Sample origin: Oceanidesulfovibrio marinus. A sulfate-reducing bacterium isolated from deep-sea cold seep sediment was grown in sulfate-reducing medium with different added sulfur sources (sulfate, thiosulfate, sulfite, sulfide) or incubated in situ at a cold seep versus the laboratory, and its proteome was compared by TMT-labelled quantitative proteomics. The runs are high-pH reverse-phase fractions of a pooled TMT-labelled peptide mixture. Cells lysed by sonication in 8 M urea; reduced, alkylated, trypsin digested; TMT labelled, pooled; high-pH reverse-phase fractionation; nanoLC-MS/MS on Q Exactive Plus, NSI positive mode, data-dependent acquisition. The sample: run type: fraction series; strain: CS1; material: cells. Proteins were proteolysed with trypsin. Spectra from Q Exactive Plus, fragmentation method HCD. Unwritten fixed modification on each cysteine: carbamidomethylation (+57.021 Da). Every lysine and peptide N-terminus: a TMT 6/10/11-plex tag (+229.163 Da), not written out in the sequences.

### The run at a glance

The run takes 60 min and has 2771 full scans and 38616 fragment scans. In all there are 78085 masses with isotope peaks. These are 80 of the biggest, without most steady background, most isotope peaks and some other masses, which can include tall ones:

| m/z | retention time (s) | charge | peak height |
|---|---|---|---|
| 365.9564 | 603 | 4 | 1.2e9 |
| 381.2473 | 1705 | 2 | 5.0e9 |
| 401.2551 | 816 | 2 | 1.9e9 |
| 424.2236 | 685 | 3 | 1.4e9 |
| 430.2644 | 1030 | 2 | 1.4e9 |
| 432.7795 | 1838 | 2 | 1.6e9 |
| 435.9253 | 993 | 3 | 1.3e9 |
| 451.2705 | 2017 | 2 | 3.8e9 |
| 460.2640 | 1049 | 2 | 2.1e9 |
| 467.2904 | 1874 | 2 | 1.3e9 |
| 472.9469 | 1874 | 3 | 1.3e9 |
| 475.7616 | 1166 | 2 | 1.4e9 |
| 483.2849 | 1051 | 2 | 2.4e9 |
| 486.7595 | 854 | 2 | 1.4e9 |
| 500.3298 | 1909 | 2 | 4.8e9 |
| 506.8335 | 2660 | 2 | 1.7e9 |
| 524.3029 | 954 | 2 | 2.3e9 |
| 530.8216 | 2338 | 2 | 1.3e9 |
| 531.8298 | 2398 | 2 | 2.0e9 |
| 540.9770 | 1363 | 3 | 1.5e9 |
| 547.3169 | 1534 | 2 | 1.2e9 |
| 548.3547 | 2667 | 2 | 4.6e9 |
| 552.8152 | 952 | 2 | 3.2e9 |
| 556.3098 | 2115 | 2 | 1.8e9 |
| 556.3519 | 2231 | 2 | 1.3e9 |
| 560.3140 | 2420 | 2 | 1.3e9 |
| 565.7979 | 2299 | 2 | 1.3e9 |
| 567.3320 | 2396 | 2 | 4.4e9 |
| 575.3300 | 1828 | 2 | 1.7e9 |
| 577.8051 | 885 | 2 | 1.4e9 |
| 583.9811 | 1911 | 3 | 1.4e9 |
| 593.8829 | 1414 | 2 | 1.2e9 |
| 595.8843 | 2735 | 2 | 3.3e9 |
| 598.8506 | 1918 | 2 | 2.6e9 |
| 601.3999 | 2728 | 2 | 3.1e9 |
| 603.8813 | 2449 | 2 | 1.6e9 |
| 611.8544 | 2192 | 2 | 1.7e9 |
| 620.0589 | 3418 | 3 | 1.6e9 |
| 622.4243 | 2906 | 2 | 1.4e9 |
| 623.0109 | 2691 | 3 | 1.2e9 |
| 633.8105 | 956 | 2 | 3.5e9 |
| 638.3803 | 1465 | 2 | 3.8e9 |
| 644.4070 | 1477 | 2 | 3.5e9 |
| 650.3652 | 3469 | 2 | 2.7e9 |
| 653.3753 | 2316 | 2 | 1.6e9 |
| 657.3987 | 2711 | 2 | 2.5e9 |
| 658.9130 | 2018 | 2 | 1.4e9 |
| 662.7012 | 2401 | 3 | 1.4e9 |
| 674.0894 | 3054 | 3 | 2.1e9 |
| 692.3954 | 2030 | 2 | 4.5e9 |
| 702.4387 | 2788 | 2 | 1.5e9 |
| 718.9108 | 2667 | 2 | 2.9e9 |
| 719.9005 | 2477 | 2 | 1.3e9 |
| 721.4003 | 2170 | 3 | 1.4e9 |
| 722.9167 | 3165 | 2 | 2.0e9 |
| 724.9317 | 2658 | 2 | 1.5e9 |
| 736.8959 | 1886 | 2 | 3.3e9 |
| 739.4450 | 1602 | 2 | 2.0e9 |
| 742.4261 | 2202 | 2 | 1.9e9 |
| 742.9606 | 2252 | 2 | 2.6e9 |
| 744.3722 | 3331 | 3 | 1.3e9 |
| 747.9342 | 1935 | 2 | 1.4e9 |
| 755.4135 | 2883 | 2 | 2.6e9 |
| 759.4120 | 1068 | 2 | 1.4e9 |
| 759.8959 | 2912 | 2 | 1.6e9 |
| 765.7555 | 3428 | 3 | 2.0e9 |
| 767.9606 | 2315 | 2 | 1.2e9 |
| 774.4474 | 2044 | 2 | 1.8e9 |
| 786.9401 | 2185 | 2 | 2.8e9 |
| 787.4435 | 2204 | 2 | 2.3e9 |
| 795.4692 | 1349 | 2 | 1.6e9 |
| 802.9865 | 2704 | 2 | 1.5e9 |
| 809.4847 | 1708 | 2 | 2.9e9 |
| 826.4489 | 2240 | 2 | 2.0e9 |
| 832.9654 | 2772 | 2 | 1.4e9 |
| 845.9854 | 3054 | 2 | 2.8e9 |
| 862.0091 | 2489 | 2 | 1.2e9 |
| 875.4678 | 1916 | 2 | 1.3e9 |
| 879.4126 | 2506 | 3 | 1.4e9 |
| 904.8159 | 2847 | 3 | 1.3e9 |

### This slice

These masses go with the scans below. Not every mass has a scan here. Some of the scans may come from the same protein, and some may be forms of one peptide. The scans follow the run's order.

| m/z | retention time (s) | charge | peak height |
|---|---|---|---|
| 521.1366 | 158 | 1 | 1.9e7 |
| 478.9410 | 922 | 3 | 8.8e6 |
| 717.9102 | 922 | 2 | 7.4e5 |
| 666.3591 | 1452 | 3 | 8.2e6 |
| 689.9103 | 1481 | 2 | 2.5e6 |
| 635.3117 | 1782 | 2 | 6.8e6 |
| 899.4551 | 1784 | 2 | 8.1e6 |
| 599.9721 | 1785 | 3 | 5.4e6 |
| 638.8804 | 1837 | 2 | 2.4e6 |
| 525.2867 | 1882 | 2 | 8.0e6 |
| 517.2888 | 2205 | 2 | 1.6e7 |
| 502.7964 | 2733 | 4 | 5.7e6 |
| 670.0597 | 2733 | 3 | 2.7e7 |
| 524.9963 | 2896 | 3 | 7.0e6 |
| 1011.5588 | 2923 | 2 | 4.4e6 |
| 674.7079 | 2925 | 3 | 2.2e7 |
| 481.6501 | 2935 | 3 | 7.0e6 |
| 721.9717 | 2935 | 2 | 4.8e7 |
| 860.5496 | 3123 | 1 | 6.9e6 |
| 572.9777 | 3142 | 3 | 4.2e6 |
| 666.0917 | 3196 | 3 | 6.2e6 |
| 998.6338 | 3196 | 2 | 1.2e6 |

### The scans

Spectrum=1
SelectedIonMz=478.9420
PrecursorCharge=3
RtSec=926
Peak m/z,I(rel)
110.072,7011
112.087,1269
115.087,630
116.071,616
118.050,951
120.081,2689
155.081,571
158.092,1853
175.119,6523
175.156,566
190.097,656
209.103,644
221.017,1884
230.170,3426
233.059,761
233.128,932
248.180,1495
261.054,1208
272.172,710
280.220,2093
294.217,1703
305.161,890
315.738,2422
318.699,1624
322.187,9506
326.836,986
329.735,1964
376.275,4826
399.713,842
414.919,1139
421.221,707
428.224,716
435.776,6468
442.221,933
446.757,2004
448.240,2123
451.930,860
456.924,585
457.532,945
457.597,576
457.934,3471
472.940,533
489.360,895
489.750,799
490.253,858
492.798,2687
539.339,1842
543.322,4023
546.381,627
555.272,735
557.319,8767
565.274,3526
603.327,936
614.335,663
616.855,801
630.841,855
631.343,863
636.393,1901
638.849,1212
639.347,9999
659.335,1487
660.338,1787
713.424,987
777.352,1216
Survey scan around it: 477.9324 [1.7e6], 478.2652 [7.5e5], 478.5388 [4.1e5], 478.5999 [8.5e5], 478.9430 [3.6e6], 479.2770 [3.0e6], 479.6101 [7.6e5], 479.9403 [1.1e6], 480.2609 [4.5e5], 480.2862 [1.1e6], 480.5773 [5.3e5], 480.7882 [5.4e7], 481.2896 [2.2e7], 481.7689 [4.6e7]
Interpreted peaks: 112.087 (Imm-R-NH3), 120.081 (Imm-F), 158.092 (y(1)-NH3+), 175.119 (y(1)+), 230.170 (whole tag), 294.217 (b(1)++), 305.161 (y(2)-NH3+), 322.187 (y(2)+), 329.735 (b(2)++), 435.776 (b(4)++), 472.940 (precursor-H2O+++), 492.798 (b(5)++), 557.319 (b(6)++), 565.274 (y(4)+), 777.352 (y(6)+)
Sequence: KAPDNEFR [99%]
Source protein: TonB-dependent receptor (DQK91_18675, A0A6P1ZE71)

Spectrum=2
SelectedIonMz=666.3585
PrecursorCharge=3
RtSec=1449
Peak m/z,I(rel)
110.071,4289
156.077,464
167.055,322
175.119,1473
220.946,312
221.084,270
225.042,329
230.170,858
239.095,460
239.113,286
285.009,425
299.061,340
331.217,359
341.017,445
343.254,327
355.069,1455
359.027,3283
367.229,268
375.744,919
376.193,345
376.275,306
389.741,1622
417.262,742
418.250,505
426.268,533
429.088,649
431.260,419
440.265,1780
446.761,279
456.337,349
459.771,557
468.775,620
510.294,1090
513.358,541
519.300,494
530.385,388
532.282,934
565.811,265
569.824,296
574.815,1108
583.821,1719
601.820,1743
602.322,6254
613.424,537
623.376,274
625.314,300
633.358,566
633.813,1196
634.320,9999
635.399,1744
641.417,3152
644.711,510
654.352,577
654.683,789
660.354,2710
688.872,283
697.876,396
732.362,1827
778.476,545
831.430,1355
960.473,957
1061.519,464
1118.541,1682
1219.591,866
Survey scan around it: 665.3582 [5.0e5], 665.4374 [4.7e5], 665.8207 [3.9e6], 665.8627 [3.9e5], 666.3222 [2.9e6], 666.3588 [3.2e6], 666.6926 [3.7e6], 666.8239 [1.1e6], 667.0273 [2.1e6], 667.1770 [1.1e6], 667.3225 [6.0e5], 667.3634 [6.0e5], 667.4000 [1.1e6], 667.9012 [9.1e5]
Interpreted peaks: 110.071 (Imm-H), 175.119 (y(1)+), 230.170 (whole tag), 239.113 (internal-HT), 343.254 (b(1)+), 376.193 (y(3)+), 389.741 (b(5)++), 431.260 (b(6)-H2O++), 440.265 (b(6)++), 456.337 (b(2)+), 459.771 (b(7)-H2O++), 468.775 (b(7)++), 510.294 (b(8)-H2O++), 513.358 (b(3)+), 519.300 (b(8)++), 532.282 (y(5)+), 574.815 (b(9)-H2O++), 583.821 (b(9)++), 613.424 (a(4)+), 633.358 (b(10)++), 641.417 (b(4)+), 660.354 (precursor-H2O+++), 688.872 (b(11)-H2O++), 697.876 (b(11)++), 732.362 (y(7)+), 778.476 (b(5)+), 831.430 (y(8)+), 960.473 (y(9)+), 1061.519 (y(10)+), 1118.541 (y(11)+), 1219.591 (y(12)+)
Sequence: LLGQHTGTEVEAGVSNR [99%]
Source protein: Phosphoenolpyruvate-protein phosphotransferase (ptsP, A0A6P1ZKA8)

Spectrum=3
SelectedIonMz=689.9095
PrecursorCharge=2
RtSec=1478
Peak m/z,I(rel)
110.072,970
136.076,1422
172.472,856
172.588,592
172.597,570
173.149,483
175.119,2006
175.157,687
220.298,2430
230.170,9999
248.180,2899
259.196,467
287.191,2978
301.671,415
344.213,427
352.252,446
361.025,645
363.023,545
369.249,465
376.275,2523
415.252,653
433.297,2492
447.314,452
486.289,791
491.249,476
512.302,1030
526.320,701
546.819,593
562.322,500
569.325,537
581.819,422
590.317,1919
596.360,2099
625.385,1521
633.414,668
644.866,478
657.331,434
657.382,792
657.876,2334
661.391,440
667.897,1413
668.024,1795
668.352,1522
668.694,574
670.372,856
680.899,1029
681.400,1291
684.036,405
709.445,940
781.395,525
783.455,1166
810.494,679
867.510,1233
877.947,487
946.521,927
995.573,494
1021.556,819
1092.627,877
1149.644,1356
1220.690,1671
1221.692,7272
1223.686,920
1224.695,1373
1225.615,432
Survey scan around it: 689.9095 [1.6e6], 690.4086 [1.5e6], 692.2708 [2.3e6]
Interpreted peaks: 136.076 (Imm-Y), 230.170 (whole tag), 259.196 (a(1)+), 287.191 (b(1)+), 376.275 (y(1)+), 433.297 (y(2)+), 512.302 (b(3)+), 546.819 (y(8)++), 569.325 (b(4)+), 596.360 (y(3)+), 670.372 (b(5)+), 680.899 (precursor-H2O++), 681.400 (precursor-NH3++), 709.445 (y(4)+), 783.455 (b(6)+), 810.494 (y(5)+), 867.510 (y(6)+), 946.521 (b(7)+), 995.573 (y(7)+), 1092.627 (y(8)+)
Sequence: GPQGTLYGK [99%]
Source protein: TonB-dependent receptor (DQK91_18675, A0A6P1ZE71)

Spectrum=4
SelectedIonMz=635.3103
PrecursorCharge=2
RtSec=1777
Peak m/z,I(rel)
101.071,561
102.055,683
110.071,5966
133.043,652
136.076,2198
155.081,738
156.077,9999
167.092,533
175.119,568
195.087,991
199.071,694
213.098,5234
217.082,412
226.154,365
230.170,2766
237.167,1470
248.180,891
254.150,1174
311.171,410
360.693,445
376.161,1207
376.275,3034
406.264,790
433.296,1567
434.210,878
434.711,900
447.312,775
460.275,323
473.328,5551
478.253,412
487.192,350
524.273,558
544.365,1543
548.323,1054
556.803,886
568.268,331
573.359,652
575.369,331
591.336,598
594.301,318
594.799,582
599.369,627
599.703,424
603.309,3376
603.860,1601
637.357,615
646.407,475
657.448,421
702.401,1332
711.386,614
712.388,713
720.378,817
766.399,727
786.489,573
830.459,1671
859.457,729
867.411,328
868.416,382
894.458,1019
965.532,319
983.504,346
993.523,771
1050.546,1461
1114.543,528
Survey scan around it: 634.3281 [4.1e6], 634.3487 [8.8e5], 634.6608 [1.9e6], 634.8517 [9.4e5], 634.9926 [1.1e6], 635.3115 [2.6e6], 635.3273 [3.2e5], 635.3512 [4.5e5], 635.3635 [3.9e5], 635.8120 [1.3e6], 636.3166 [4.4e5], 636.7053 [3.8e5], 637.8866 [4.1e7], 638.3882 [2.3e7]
Interpreted peaks: 101.071 (Imm-Q), 102.055 (Imm-E), 110.071 (Imm-H), 136.076 (Imm-Y), 156.077 (y(1)+), 195.087 (y(2)-H2O+), 213.098 (y(2)+), 230.170 (whole tag), 376.161 (y(3)+), 460.275 (b(2)-CH4SO+), 487.192 (y(4)-NH3+), 524.273 (b(2)+), 573.359 (b(3)-CH4SO+), 603.309 (precursor-CH4SO++), 637.357 (b(3)+), 702.401 (b(4)-CH4SO+), 766.399 (b(4)+), 830.459 (b(5)-CH4SO+), 894.458 (b(5)+), 993.523 (b(6)-CH4SO+), 1050.546 (b(7)-CH4SO+), 1114.543 (b(7)+)
Sequence: M[+15.9949]FLEQYGH [99%]
Source protein: histidine kinase (E8L03_18390, A0ABX6NKW9)

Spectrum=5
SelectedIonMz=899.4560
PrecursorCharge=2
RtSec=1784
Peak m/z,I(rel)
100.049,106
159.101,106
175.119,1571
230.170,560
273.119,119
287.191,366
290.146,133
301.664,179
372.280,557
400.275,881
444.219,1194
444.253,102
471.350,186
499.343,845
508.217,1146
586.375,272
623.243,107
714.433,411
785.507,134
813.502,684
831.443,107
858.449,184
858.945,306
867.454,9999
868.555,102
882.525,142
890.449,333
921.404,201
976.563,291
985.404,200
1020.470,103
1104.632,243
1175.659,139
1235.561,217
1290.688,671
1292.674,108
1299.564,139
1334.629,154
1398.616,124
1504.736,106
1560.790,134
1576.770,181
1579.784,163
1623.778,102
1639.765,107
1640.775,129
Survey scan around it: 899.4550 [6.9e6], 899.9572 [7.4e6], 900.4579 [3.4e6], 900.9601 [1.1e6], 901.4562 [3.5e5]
Interpreted peaks: 175.119 (y(1)+), 230.170 (whole tag), 273.119 (y(2)-NH3+), 287.191 (b(1)+), 290.146 (y(2)+), 372.280 (a(2)+), 400.275 (b(2)+), 444.219 (y(4)-CH4SO+), 471.350 (a(3)+), 499.343 (b(3)+), 508.217 (y(4)+), 586.375 (b(4)+), 623.243 (y(5)+), 714.433 (b(5)+), 785.507 (a(6)+), 813.502 (b(6)+), 867.454 (precursor-CH4SO++), 890.449 (precursor-H2O++), 921.404 (y(8)-CH4SO+), 976.563 (b(7)+), 985.404 (y(8)+), 1020.470 (y(9)-CH4SO+), 1104.632 (b(8)+), 1175.659 (b(9)+), 1235.561 (y(11)-CH4SO+), 1290.688 (b(10)+), 1299.564 (y(11)+), 1334.629 (y(12)-CH4SO+), 1623.778 (b(13)+)
Sequence: GIVSQVYQADAM[+15.9949]DR [99%]
Source protein: TrkA family potassium uptake protein (DQK91_08465, A0A6P1ZL08)

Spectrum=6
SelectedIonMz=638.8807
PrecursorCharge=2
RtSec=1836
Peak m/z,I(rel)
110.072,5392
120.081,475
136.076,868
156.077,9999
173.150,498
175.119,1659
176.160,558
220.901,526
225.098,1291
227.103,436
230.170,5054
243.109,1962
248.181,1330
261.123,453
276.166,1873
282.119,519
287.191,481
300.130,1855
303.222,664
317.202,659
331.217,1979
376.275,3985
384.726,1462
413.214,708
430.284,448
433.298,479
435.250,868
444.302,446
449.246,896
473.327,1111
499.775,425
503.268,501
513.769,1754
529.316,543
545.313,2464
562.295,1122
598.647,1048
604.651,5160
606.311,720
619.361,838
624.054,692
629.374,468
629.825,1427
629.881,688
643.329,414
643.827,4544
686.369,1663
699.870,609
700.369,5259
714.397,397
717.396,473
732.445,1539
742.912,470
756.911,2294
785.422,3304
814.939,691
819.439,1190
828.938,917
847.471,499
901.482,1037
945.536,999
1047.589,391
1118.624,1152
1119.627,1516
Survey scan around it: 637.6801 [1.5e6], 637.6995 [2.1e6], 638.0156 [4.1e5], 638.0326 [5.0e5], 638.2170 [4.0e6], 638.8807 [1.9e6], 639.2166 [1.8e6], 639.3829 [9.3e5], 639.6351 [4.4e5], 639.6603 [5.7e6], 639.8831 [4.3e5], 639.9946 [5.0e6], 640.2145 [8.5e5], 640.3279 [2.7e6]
Interpreted peaks: 230.170 (whole tag), 317.202 (b(1)+), 376.275 (y(1)+), 430.284 (b(2)+), 545.313 (b(3)+), 619.361 (y(4)+), 732.445 (y(5)+), 847.471 (y(6)+), 901.482 (b(7)+)
Sequence: SLDLGADK [90%]
Source protein: Phosphoenolpyruvate-protein phosphotransferase (ptsP, A0A6P1ZKA8)

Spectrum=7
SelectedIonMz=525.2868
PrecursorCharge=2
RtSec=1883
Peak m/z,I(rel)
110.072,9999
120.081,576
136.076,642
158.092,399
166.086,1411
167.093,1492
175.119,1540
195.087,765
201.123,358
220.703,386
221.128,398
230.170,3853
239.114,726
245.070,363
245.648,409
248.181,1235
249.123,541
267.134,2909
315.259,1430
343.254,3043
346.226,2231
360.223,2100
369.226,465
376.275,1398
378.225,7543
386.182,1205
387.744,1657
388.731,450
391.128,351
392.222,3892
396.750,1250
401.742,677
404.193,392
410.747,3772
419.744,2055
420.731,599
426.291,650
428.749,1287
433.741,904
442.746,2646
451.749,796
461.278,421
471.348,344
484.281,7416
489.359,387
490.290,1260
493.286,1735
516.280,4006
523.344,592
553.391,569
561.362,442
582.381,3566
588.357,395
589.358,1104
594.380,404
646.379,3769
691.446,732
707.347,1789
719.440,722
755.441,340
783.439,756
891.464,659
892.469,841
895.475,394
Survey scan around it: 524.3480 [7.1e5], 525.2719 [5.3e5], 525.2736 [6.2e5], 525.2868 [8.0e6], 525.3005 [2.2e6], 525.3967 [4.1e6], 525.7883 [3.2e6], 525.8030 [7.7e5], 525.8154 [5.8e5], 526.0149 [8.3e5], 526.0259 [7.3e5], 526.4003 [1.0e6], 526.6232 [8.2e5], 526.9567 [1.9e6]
Interpreted peaks: 110.072 (Imm-H), 120.081 (Imm-F), 166.086 (y(1)+), 230.170 (whole tag), 249.123 (y(2)-H2O+), 267.134 (y(2)+), 315.259 (a(1)+), 343.254 (b(1)+), 386.182 (y(3)-H2O+), 392.222 (b(5)++), 404.193 (y(3)+), 426.291 (b(2)-CH4SO+), 433.741 (b(6)-H2O++), 442.746 (b(6)++), 490.290 (b(2)+), 493.286 (precursor-CH4SO++), 516.280 (precursor-H2O++), 561.362 (a(3)+), 582.381 (b(4)-CH4SO+), 589.358 (b(3)+), 646.379 (b(4)+), 719.440 (b(5)-CH4SO+), 755.441 (a(5)+), 783.439 (b(5)+)
Sequence: LM[+15.9949]VGHTF [99%]
Source protein: Gfo/Idh/MocA family oxidoreductase (E8L03_01795, A0ABX6NBW3)

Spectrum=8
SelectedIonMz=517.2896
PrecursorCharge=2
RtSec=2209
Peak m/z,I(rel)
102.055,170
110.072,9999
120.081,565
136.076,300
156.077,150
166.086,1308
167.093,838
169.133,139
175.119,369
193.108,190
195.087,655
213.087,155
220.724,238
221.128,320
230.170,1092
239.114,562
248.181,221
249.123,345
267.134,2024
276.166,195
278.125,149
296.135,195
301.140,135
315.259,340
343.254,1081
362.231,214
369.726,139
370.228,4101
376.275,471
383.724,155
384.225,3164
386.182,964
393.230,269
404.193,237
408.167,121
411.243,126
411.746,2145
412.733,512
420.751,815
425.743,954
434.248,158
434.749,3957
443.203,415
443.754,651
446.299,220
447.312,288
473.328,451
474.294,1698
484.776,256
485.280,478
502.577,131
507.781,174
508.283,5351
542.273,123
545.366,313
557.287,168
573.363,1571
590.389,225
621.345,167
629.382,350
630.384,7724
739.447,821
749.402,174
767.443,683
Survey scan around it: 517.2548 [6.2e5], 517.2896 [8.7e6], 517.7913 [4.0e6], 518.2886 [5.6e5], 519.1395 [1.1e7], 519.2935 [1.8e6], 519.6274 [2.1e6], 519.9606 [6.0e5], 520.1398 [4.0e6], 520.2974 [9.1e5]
Relative to scan 7, the neutral mass is about 15.99 Da lighter. The peaks in common include scan 7's b(1)+, y(1)+, y(2)+ and y(3)+. Shifted by that mass, divided by the ion's charge: that scan's b(2)+ to 474.294, b(3)+ to 573.363, b(4)+ to 630.384, b(5)+ to 767.443, b(5)++ to 384.225.
Interpreted peaks: 110.072 (Imm-H), 120.081 (Imm-F), 166.086 (y(1)+), 167.093 (internal-GH-CO), 195.087 (internal-GH), 230.170 (whole tag), 239.114 (internal-HT), 249.123 (y(2)-H2O+), 267.134 (y(2)+), 278.125 (internal-GHT-H2O), 296.135 (internal-GHT), 315.259 (a(1)+), 343.254 (b(1)+), 384.225 (b(5)++), 386.182 (y(3)-H2O+), 404.193 (y(3)+), 425.743 (b(6)-H2O++), 434.749 (b(6)++), 443.203 (y(4)-H2O+), 446.299 (a(2)+), 474.294 (b(2)+), 508.283 (precursor-H2O++), 542.273 (y(5)-H2O+), 545.366 (a(3)+), 573.363 (b(3)+), 630.384 (b(4)+), 739.447 (a(5)+), 767.443 (b(5)+)
Sequence: LMVGHTF [98%]
Source protein: Gfo/Idh/MocA family oxidoreductase (E8L03_01795, A0ABX6NBW3)

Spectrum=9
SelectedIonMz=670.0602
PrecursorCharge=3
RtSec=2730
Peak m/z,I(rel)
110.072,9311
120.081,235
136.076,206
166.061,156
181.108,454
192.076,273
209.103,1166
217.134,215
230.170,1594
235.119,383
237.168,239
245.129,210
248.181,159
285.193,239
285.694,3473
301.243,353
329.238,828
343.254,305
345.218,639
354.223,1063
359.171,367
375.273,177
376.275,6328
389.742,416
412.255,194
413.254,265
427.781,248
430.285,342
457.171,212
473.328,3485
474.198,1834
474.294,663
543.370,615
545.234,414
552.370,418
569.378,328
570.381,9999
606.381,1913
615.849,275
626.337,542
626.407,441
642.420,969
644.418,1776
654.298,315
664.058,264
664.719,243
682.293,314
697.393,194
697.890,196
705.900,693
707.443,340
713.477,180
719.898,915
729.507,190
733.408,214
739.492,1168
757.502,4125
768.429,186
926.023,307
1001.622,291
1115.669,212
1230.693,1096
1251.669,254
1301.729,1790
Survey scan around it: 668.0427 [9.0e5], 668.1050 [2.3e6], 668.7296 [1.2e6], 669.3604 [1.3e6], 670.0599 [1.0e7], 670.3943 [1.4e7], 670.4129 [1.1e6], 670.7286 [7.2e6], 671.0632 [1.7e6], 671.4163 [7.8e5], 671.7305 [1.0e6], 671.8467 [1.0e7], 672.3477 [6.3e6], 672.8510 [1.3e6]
Interpreted peaks: 110.072 (Imm-H), 120.081 (Imm-F), 181.108 (internal-AH-CO), 209.103 (internal-AH), 217.134 (internal-PF-CO), 230.170 (whole tag), 235.119 (internal-HP), 237.168 (y(2)++), 245.129 (internal-PF), 285.694 (y(3)++), 301.243 (a(1)+), 329.238 (b(1)+), 354.223 (y(4)++), 359.171 (internal-PFN), 376.275 (y(1)+), 389.742 (y(5)++), 430.285 (b(2)+), 473.328 (y(2)+), 474.198 (internal-PFND), 543.370 (b(3)+), 545.234 (internal-PFNDA), 552.370 (y(3)-H2O+), 570.381 (y(3)+), 626.337 (y(9)++), 626.407 (b(4)-H2O+), 644.418 (b(4)+), 664.058 (precursor-H2O+++), 682.293 (internal-PFNDAH), 707.443 (y(4)+), 719.898 (b(11)++), 729.507 (a(5)+), 733.408 (y(11)++), 739.492 (b(5)-H2O+), 757.502 (b(5)+), 768.429 (b(12)++), 1001.622 (b(7)+), 1115.669 (b(8)+), 1230.693 (b(9)+), 1251.669 (y(9)+), 1301.729 (b(10)+)
Sequence: VTLTLPFNDAHPPK [99%]
Source protein: histidine kinase (E8L03_18390, A0ABX6NKW9)

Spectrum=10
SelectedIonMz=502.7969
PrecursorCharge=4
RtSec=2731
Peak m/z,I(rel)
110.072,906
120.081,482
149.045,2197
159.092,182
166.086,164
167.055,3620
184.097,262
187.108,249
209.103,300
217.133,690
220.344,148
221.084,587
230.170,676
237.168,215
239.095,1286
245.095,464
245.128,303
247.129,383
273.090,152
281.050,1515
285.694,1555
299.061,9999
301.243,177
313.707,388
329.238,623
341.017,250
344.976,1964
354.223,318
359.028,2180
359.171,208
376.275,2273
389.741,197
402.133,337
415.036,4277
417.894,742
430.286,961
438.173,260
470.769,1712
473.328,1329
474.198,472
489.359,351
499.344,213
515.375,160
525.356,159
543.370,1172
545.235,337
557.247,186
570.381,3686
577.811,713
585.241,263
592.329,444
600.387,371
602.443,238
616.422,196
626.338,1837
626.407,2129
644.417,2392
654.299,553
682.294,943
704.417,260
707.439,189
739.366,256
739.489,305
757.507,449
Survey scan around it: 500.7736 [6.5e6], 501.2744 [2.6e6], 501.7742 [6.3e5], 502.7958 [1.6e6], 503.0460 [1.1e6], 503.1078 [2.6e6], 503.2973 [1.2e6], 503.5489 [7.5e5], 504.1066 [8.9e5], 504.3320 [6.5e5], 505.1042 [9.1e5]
The same neutral mass as scan 9, at another charge and at about the same time. Recurring here: that scan's y(2)+, y(2)++, y(3)+, y(3)++, y(4)+, y(4)++, y(5)++ and y(9)++.
Interpreted peaks: 110.072 (Imm-H), 120.081 (Imm-F), 230.170 (whole tag), 237.168 (y(2)++), 285.694 (y(3)++), 301.243 (a(1)+), 329.238 (b(1)+), 354.223 (y(4)++), 359.171 (internal-PFN), 376.275 (y(1)+), 389.741 (y(5)++), 417.894 (y(9)+++), 430.286 (b(2)+), 438.173 (internal-NDAH), 473.328 (y(2)+), 474.198 (internal-PFND), 515.375 (a(3)+), 525.356 (b(3)-H2O+), 543.370 (b(3)+), 545.235 (internal-PFNDA), 570.381 (y(3)+), 577.811 (y(8)++), 616.422 (a(4)+), 626.338 (y(9)++), 626.407 (b(4)-H2O+), 644.417 (b(4)+), 682.294 (internal-PFNDAH), 707.439 (y(4)+), 739.489 (b(5)-H2O+), 757.507 (b(5)+)
Sequence: VTLTLPFNDAHPPK [99%]
Source protein: histidine kinase (E8L03_18390, A0ABX6NKW9)

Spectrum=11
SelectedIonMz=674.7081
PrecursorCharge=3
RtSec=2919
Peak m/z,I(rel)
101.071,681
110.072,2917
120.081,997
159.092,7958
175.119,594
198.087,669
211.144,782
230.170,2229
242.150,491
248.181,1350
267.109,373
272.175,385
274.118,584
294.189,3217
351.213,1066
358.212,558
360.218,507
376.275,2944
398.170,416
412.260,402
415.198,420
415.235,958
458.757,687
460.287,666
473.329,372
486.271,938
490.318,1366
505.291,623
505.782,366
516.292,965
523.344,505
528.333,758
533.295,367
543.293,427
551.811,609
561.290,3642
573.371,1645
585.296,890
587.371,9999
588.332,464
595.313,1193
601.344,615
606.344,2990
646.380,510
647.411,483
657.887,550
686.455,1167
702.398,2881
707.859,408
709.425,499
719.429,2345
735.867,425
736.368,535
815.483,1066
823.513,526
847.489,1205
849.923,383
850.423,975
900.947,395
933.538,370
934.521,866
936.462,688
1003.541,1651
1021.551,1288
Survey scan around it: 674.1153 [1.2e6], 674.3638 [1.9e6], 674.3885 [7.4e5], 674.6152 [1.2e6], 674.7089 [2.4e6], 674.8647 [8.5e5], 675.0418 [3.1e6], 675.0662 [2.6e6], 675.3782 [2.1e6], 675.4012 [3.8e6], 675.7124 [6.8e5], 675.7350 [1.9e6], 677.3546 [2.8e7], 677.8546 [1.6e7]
Interpreted peaks: 101.071 (Imm-Q), 120.081 (Imm-F), 159.092 (Imm-W), 230.170 (whole tag), 242.150 (internal-IQ), 274.118 (internal-SW), 294.189 (y(3)++), 376.275 (y(1)+), 415.198 (internal-WLD), 490.318 (y(2)+), 587.371 (y(3)+), 588.332 (b(4)-H2O+), 606.344 (b(4)+), 702.398 (y(4)+), 719.429 (b(5)+), 815.483 (y(5)+), 847.489 (b(6)+), 934.521 (b(7)+), 1003.541 (b(8)-H2O+), 1021.551 (b(8)+)
Sequence: GFATIQSSWLDPNK [99%]
Source protein: Gfo/Idh/MocA family oxidoreductase (E8L03_01795, A0ABX6NBW3)

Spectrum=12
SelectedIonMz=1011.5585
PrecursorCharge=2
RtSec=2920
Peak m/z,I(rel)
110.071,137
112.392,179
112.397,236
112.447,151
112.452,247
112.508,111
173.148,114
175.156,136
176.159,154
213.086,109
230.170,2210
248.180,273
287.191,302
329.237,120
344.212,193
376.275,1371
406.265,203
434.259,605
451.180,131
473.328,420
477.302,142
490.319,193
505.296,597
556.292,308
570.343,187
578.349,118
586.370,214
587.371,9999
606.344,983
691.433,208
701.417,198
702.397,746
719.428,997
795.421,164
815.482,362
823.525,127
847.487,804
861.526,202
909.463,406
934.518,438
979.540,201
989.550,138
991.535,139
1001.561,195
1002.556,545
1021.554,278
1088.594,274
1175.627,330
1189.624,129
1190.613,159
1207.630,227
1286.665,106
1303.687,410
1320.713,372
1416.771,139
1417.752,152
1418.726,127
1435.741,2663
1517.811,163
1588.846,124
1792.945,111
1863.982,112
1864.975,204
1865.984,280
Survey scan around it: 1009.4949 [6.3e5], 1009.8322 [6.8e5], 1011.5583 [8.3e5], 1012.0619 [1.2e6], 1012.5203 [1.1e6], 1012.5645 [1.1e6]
The same neutral mass as scan 11, at another charge and at about the same time. The peaks in common include that scan's b(6)+, b(7)+, b(8)+, y(1)+, y(2)+, y(3)+, y(4)+ and y(5)+.
Interpreted peaks: 213.086 (internal-DP), 230.170 (whole tag), 287.191 (b(1)+), 376.275 (y(1)+), 406.265 (a(2)+), 434.259 (b(2)+), 477.302 (a(3)+), 490.319 (y(2)+), 505.296 (b(3)+), 570.343 (y(3)-NH3+), 578.349 (a(4)+), 587.371 (y(3)+), 606.344 (b(4)+), 691.433 (a(5)+), 701.417 (b(5)-H2O+), 702.397 (y(4)+), 719.428 (b(5)+), 815.482 (y(5)+), 847.487 (b(6)+), 934.518 (b(7)+), 1001.561 (y(6)+), 1002.556 (precursor-H2O++), 1021.554 (b(8)+), 1088.594 (y(7)+), 1175.627 (y(8)+), 1189.624 (b(9)-H2O+), 1190.613 (b(9)-NH3+), 1207.630 (b(9)+), 1286.665 (y(9)-NH3+), 1303.687 (y(9)+), 1320.713 (b(10)+), 1416.771 (y(10)+), 1418.726 (b(11)-NH3+), 1435.741 (b(11)+), 1517.811 (y(11)+), 1588.846 (y(12)+)
Sequence: GFATIQSSWLDPNK [99%]
Source protein: Gfo/Idh/MocA family oxidoreductase (E8L03_01795, A0ABX6NBW3)

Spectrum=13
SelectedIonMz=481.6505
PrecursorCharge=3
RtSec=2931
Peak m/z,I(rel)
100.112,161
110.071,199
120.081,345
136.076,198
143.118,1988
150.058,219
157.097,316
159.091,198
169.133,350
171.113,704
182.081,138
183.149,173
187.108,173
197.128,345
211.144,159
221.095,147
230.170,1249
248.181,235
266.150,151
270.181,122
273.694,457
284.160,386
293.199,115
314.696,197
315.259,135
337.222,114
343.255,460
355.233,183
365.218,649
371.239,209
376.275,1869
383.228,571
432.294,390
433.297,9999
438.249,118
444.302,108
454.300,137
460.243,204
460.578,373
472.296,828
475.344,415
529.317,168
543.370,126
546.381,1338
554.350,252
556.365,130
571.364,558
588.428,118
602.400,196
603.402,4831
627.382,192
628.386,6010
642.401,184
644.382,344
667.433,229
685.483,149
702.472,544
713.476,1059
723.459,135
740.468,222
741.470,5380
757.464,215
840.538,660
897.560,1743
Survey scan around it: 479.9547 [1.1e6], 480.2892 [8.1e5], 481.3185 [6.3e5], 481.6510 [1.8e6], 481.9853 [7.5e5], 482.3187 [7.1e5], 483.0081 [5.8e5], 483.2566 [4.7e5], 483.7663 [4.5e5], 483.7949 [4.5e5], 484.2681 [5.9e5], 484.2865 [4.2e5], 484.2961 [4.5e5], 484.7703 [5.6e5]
Interpreted peaks: 143.118 (internal-GI-CO), 157.097 (internal-VG), 171.113 (internal-GI), 230.170 (whole tag), 270.181 (internal-VGI), 273.694 (y(3)++), 315.259 (a(1)+), 343.255 (b(1)+), 376.275 (y(1)+), 433.297 (y(2)+), 444.302 (a(2)+), 472.296 (b(2)+), 543.370 (a(3)+), 546.381 (y(3)+), 571.364 (b(3)+), 603.402 (y(4)+), 628.386 (b(4)+), 702.472 (y(5)+), 713.476 (a(5)+), 723.459 (b(5)-H2O+), 741.470 (b(5)+), 840.538 (b(6)+), 897.560 (b(7)+)
Sequence: LEVGIVGLGK [99%]
Source protein: TrkA family potassium uptake protein (DQK91_08465, A0A6P1ZL08)

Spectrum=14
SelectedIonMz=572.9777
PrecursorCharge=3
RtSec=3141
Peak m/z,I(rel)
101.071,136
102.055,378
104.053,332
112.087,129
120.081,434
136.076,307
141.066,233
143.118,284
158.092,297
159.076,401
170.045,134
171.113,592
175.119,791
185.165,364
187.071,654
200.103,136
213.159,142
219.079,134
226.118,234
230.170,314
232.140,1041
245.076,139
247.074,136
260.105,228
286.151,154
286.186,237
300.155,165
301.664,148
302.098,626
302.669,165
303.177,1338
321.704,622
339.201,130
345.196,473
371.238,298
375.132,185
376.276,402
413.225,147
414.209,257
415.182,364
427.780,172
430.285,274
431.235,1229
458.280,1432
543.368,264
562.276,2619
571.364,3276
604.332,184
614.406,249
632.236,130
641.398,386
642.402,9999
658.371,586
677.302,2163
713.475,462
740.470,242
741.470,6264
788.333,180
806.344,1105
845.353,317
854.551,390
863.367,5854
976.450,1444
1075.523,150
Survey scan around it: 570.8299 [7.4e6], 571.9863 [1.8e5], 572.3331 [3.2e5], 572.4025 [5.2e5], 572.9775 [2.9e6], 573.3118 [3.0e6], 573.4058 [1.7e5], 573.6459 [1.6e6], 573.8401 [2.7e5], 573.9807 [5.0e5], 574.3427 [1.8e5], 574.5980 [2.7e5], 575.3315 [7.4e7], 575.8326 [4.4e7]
Interpreted peaks: none made
Sequence: unidentified

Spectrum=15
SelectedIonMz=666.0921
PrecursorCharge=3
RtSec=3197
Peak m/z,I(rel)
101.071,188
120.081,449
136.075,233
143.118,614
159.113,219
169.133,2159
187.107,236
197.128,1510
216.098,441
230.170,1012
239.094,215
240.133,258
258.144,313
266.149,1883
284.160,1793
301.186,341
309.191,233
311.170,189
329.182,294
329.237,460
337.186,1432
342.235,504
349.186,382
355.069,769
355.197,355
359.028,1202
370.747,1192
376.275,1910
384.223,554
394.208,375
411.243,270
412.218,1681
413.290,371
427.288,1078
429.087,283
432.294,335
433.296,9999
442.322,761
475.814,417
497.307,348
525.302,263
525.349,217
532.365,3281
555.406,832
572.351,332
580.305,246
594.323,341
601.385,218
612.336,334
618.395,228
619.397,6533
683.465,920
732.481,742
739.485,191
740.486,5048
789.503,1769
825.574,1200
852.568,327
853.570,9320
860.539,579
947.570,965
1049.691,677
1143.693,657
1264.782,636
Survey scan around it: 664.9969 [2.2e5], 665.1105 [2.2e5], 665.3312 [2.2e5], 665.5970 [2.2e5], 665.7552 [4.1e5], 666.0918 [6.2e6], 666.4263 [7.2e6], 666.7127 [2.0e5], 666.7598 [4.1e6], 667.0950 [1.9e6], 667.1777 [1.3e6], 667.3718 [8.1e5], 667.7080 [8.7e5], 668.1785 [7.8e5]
Interpreted peaks: 101.071 (Imm-Q), 159.113 (internal-VS-CO), 169.133 (internal-PV-CO), 187.107 (internal-VS), 197.128 (internal-PV), 216.098 (internal-SAG), 230.170 (whole tag), 240.133 (internal-VSA-H2O), 258.144 (internal-VSA), 266.149 (internal-PVS-H2O), 284.160 (internal-PVS), 329.182 (internal-SAGI), 329.237 (b(1)+), 355.197 (internal-PVSA), 376.275 (y(1)+), 412.218 (internal-PVSAG), 433.296 (y(2)+), 442.322 (b(2)+), 525.302 (internal-PVSAGI), 532.365 (y(3)+), 555.406 (b(3)+), 572.351 (y(10)++), 601.385 (y(4)-H2O+), 619.397 (y(4)+), 683.465 (b(4)+), 732.481 (y(5)+), 740.486 (b(5)+), 789.503 (y(6)+), 825.574 (a(6)+), 853.570 (b(6)+), 860.539 (y(7)+), 947.570 (y(8)+), 1049.691 (b(8)+), 1143.693 (y(10)+), 1264.782 (b(11)+)
Sequence: VILQGIPVSAGISVGK [99%]
Source protein: Phosphoenolpyruvate-protein phosphotransferase (ptsP, A0A6P1ZKA8)

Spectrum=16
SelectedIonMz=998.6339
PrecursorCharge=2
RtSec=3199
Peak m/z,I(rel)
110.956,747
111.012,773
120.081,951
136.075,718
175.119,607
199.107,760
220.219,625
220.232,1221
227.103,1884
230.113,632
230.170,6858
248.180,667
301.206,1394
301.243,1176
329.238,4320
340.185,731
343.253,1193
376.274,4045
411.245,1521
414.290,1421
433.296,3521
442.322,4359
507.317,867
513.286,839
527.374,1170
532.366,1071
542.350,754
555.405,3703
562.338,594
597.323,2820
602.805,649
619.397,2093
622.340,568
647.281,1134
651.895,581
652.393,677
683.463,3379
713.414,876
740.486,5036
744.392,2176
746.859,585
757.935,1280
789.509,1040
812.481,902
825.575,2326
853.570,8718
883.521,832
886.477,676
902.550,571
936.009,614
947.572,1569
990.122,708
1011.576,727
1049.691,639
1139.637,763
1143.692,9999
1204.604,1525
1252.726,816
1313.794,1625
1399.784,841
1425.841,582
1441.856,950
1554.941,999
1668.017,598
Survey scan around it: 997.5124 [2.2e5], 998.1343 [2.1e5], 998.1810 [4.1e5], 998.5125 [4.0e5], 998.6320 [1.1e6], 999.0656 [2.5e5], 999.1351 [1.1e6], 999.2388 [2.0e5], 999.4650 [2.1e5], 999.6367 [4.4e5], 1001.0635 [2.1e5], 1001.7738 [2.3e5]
The same neutral mass as scan 15, at another charge and at about the same time. Recurring here: that scan's b(8)+, y(1)+, y(2)+, y(3)+, y(4)+, y(6)+, y(8)+ and y(10)+.
Interpreted peaks: 230.170 (whole tag), 301.243 (a(1)+), 329.238 (b(1)+), 376.274 (y(1)+), 433.296 (y(2)+), 442.322 (b(2)+), 532.366 (y(3)+), 555.405 (b(3)+), 619.397 (y(4)+), 683.463 (b(4)+), 740.486 (b(5)+), 789.509 (y(6)+), 825.575 (a(6)+), 853.570 (b(6)+), 947.572 (y(8)+), 990.122 (precursor-NH3++), 1049.691 (b(8)+), 1143.692 (y(10)+), 1313.794 (y(12)+), 1441.856 (y(13)+), 1554.941 (y(14)+), 1668.017 (y(15)+)
Sequence: VILQGIPVSAGISVGK [99%]
Source protein: Phosphoenolpyruvate-protein phosphotransferase (ptsP, A0A6P1ZKA8)

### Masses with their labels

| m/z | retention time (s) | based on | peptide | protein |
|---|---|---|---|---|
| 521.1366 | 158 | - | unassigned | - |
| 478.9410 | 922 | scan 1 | KAPDNEFR | TonB-dependent receptor (A0A6P1ZE71) |
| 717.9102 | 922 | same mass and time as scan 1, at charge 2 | KAPDNEFR | TonB-dependent receptor (A0A6P1ZE71) |
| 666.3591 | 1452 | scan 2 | LLGQHTGTEVEAGVSNR | ptsP |
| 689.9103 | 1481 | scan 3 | GPQGTLYGK | TonB-dependent receptor (A0A6P1ZE71) |
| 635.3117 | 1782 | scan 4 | M[+15.9949]FLEQYGH | histidine kinase (A0ABX6NKW9) |
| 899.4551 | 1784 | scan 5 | GIVSQVYQADAM[+15.9949]DR | TrkA family potassium uptake protein (A0A6P1ZL08) |
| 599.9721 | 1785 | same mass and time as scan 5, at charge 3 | GIVSQVYQADAM[+15.9949]DR | TrkA family potassium uptake protein (A0A6P1ZL08) |
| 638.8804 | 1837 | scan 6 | SLDLGADK | ptsP |
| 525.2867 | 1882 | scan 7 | LM[+15.9949]VGHTF | Gfo/Idh/MocA family oxidoreductase (A0ABX6NBW3) |
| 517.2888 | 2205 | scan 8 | LMVGHTF | Gfo/Idh/MocA family oxidoreductase (A0ABX6NBW3) |
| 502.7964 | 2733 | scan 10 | VTLTLPFNDAHPPK | histidine kinase (A0ABX6NKW9) |
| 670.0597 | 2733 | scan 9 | VTLTLPFNDAHPPK | histidine kinase (A0ABX6NKW9) |
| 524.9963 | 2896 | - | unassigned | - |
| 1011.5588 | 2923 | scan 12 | GFATIQSSWLDPNK | Gfo/Idh/MocA family oxidoreductase (A0ABX6NBW3) |
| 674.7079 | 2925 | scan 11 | GFATIQSSWLDPNK | Gfo/Idh/MocA family oxidoreductase (A0ABX6NBW3) |
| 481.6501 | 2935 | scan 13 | LEVGIVGLGK | TrkA family potassium uptake protein (A0A6P1ZL08) |
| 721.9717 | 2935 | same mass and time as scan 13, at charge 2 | LEVGIVGLGK | TrkA family potassium uptake protein (A0A6P1ZL08) |
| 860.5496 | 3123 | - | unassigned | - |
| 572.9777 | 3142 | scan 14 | unassigned | - |
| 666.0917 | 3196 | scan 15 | VILQGIPVSAGISVGK | ptsP |
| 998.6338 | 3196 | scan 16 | VILQGIPVSAGISVGK | ptsP |

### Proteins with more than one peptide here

- Scans 1 and 3: 2 peptides of TonB-dependent receptor (DQK91_18675, A0A6P1ZE71). These scans cover residues 144-152 and 164-171 of its 696 residues.
- Scans 2, 6, 15 and 16: 3 peptides of Phosphoenolpyruvate-protein phosphotransferase (ptsP, A0A6P1ZKA8). These scans cover residues 4-19, 145-161 and 339-346 of its 597 residues.
- Scans 4, 9 and 10: 2 peptides of histidine kinase (E8L03_18390, A0ABX6NKW9). These scans cover residues 437-450 and 483-490 of its 587 residues.
- Scans 5 and 13: 2 peptides of TrkA family potassium uptake protein (DQK91_08465, A0A6P1ZL08). These scans cover residues 5-14 and 45-58 of its 218 residues.
- Scans 7, 8, 11 and 12: 2 peptides of Gfo/Idh/MocA family oxidoreductase (E8L03_01795, A0ABX6NBW3). These scans cover residues 117-123 and 212-225 of its 346 residues.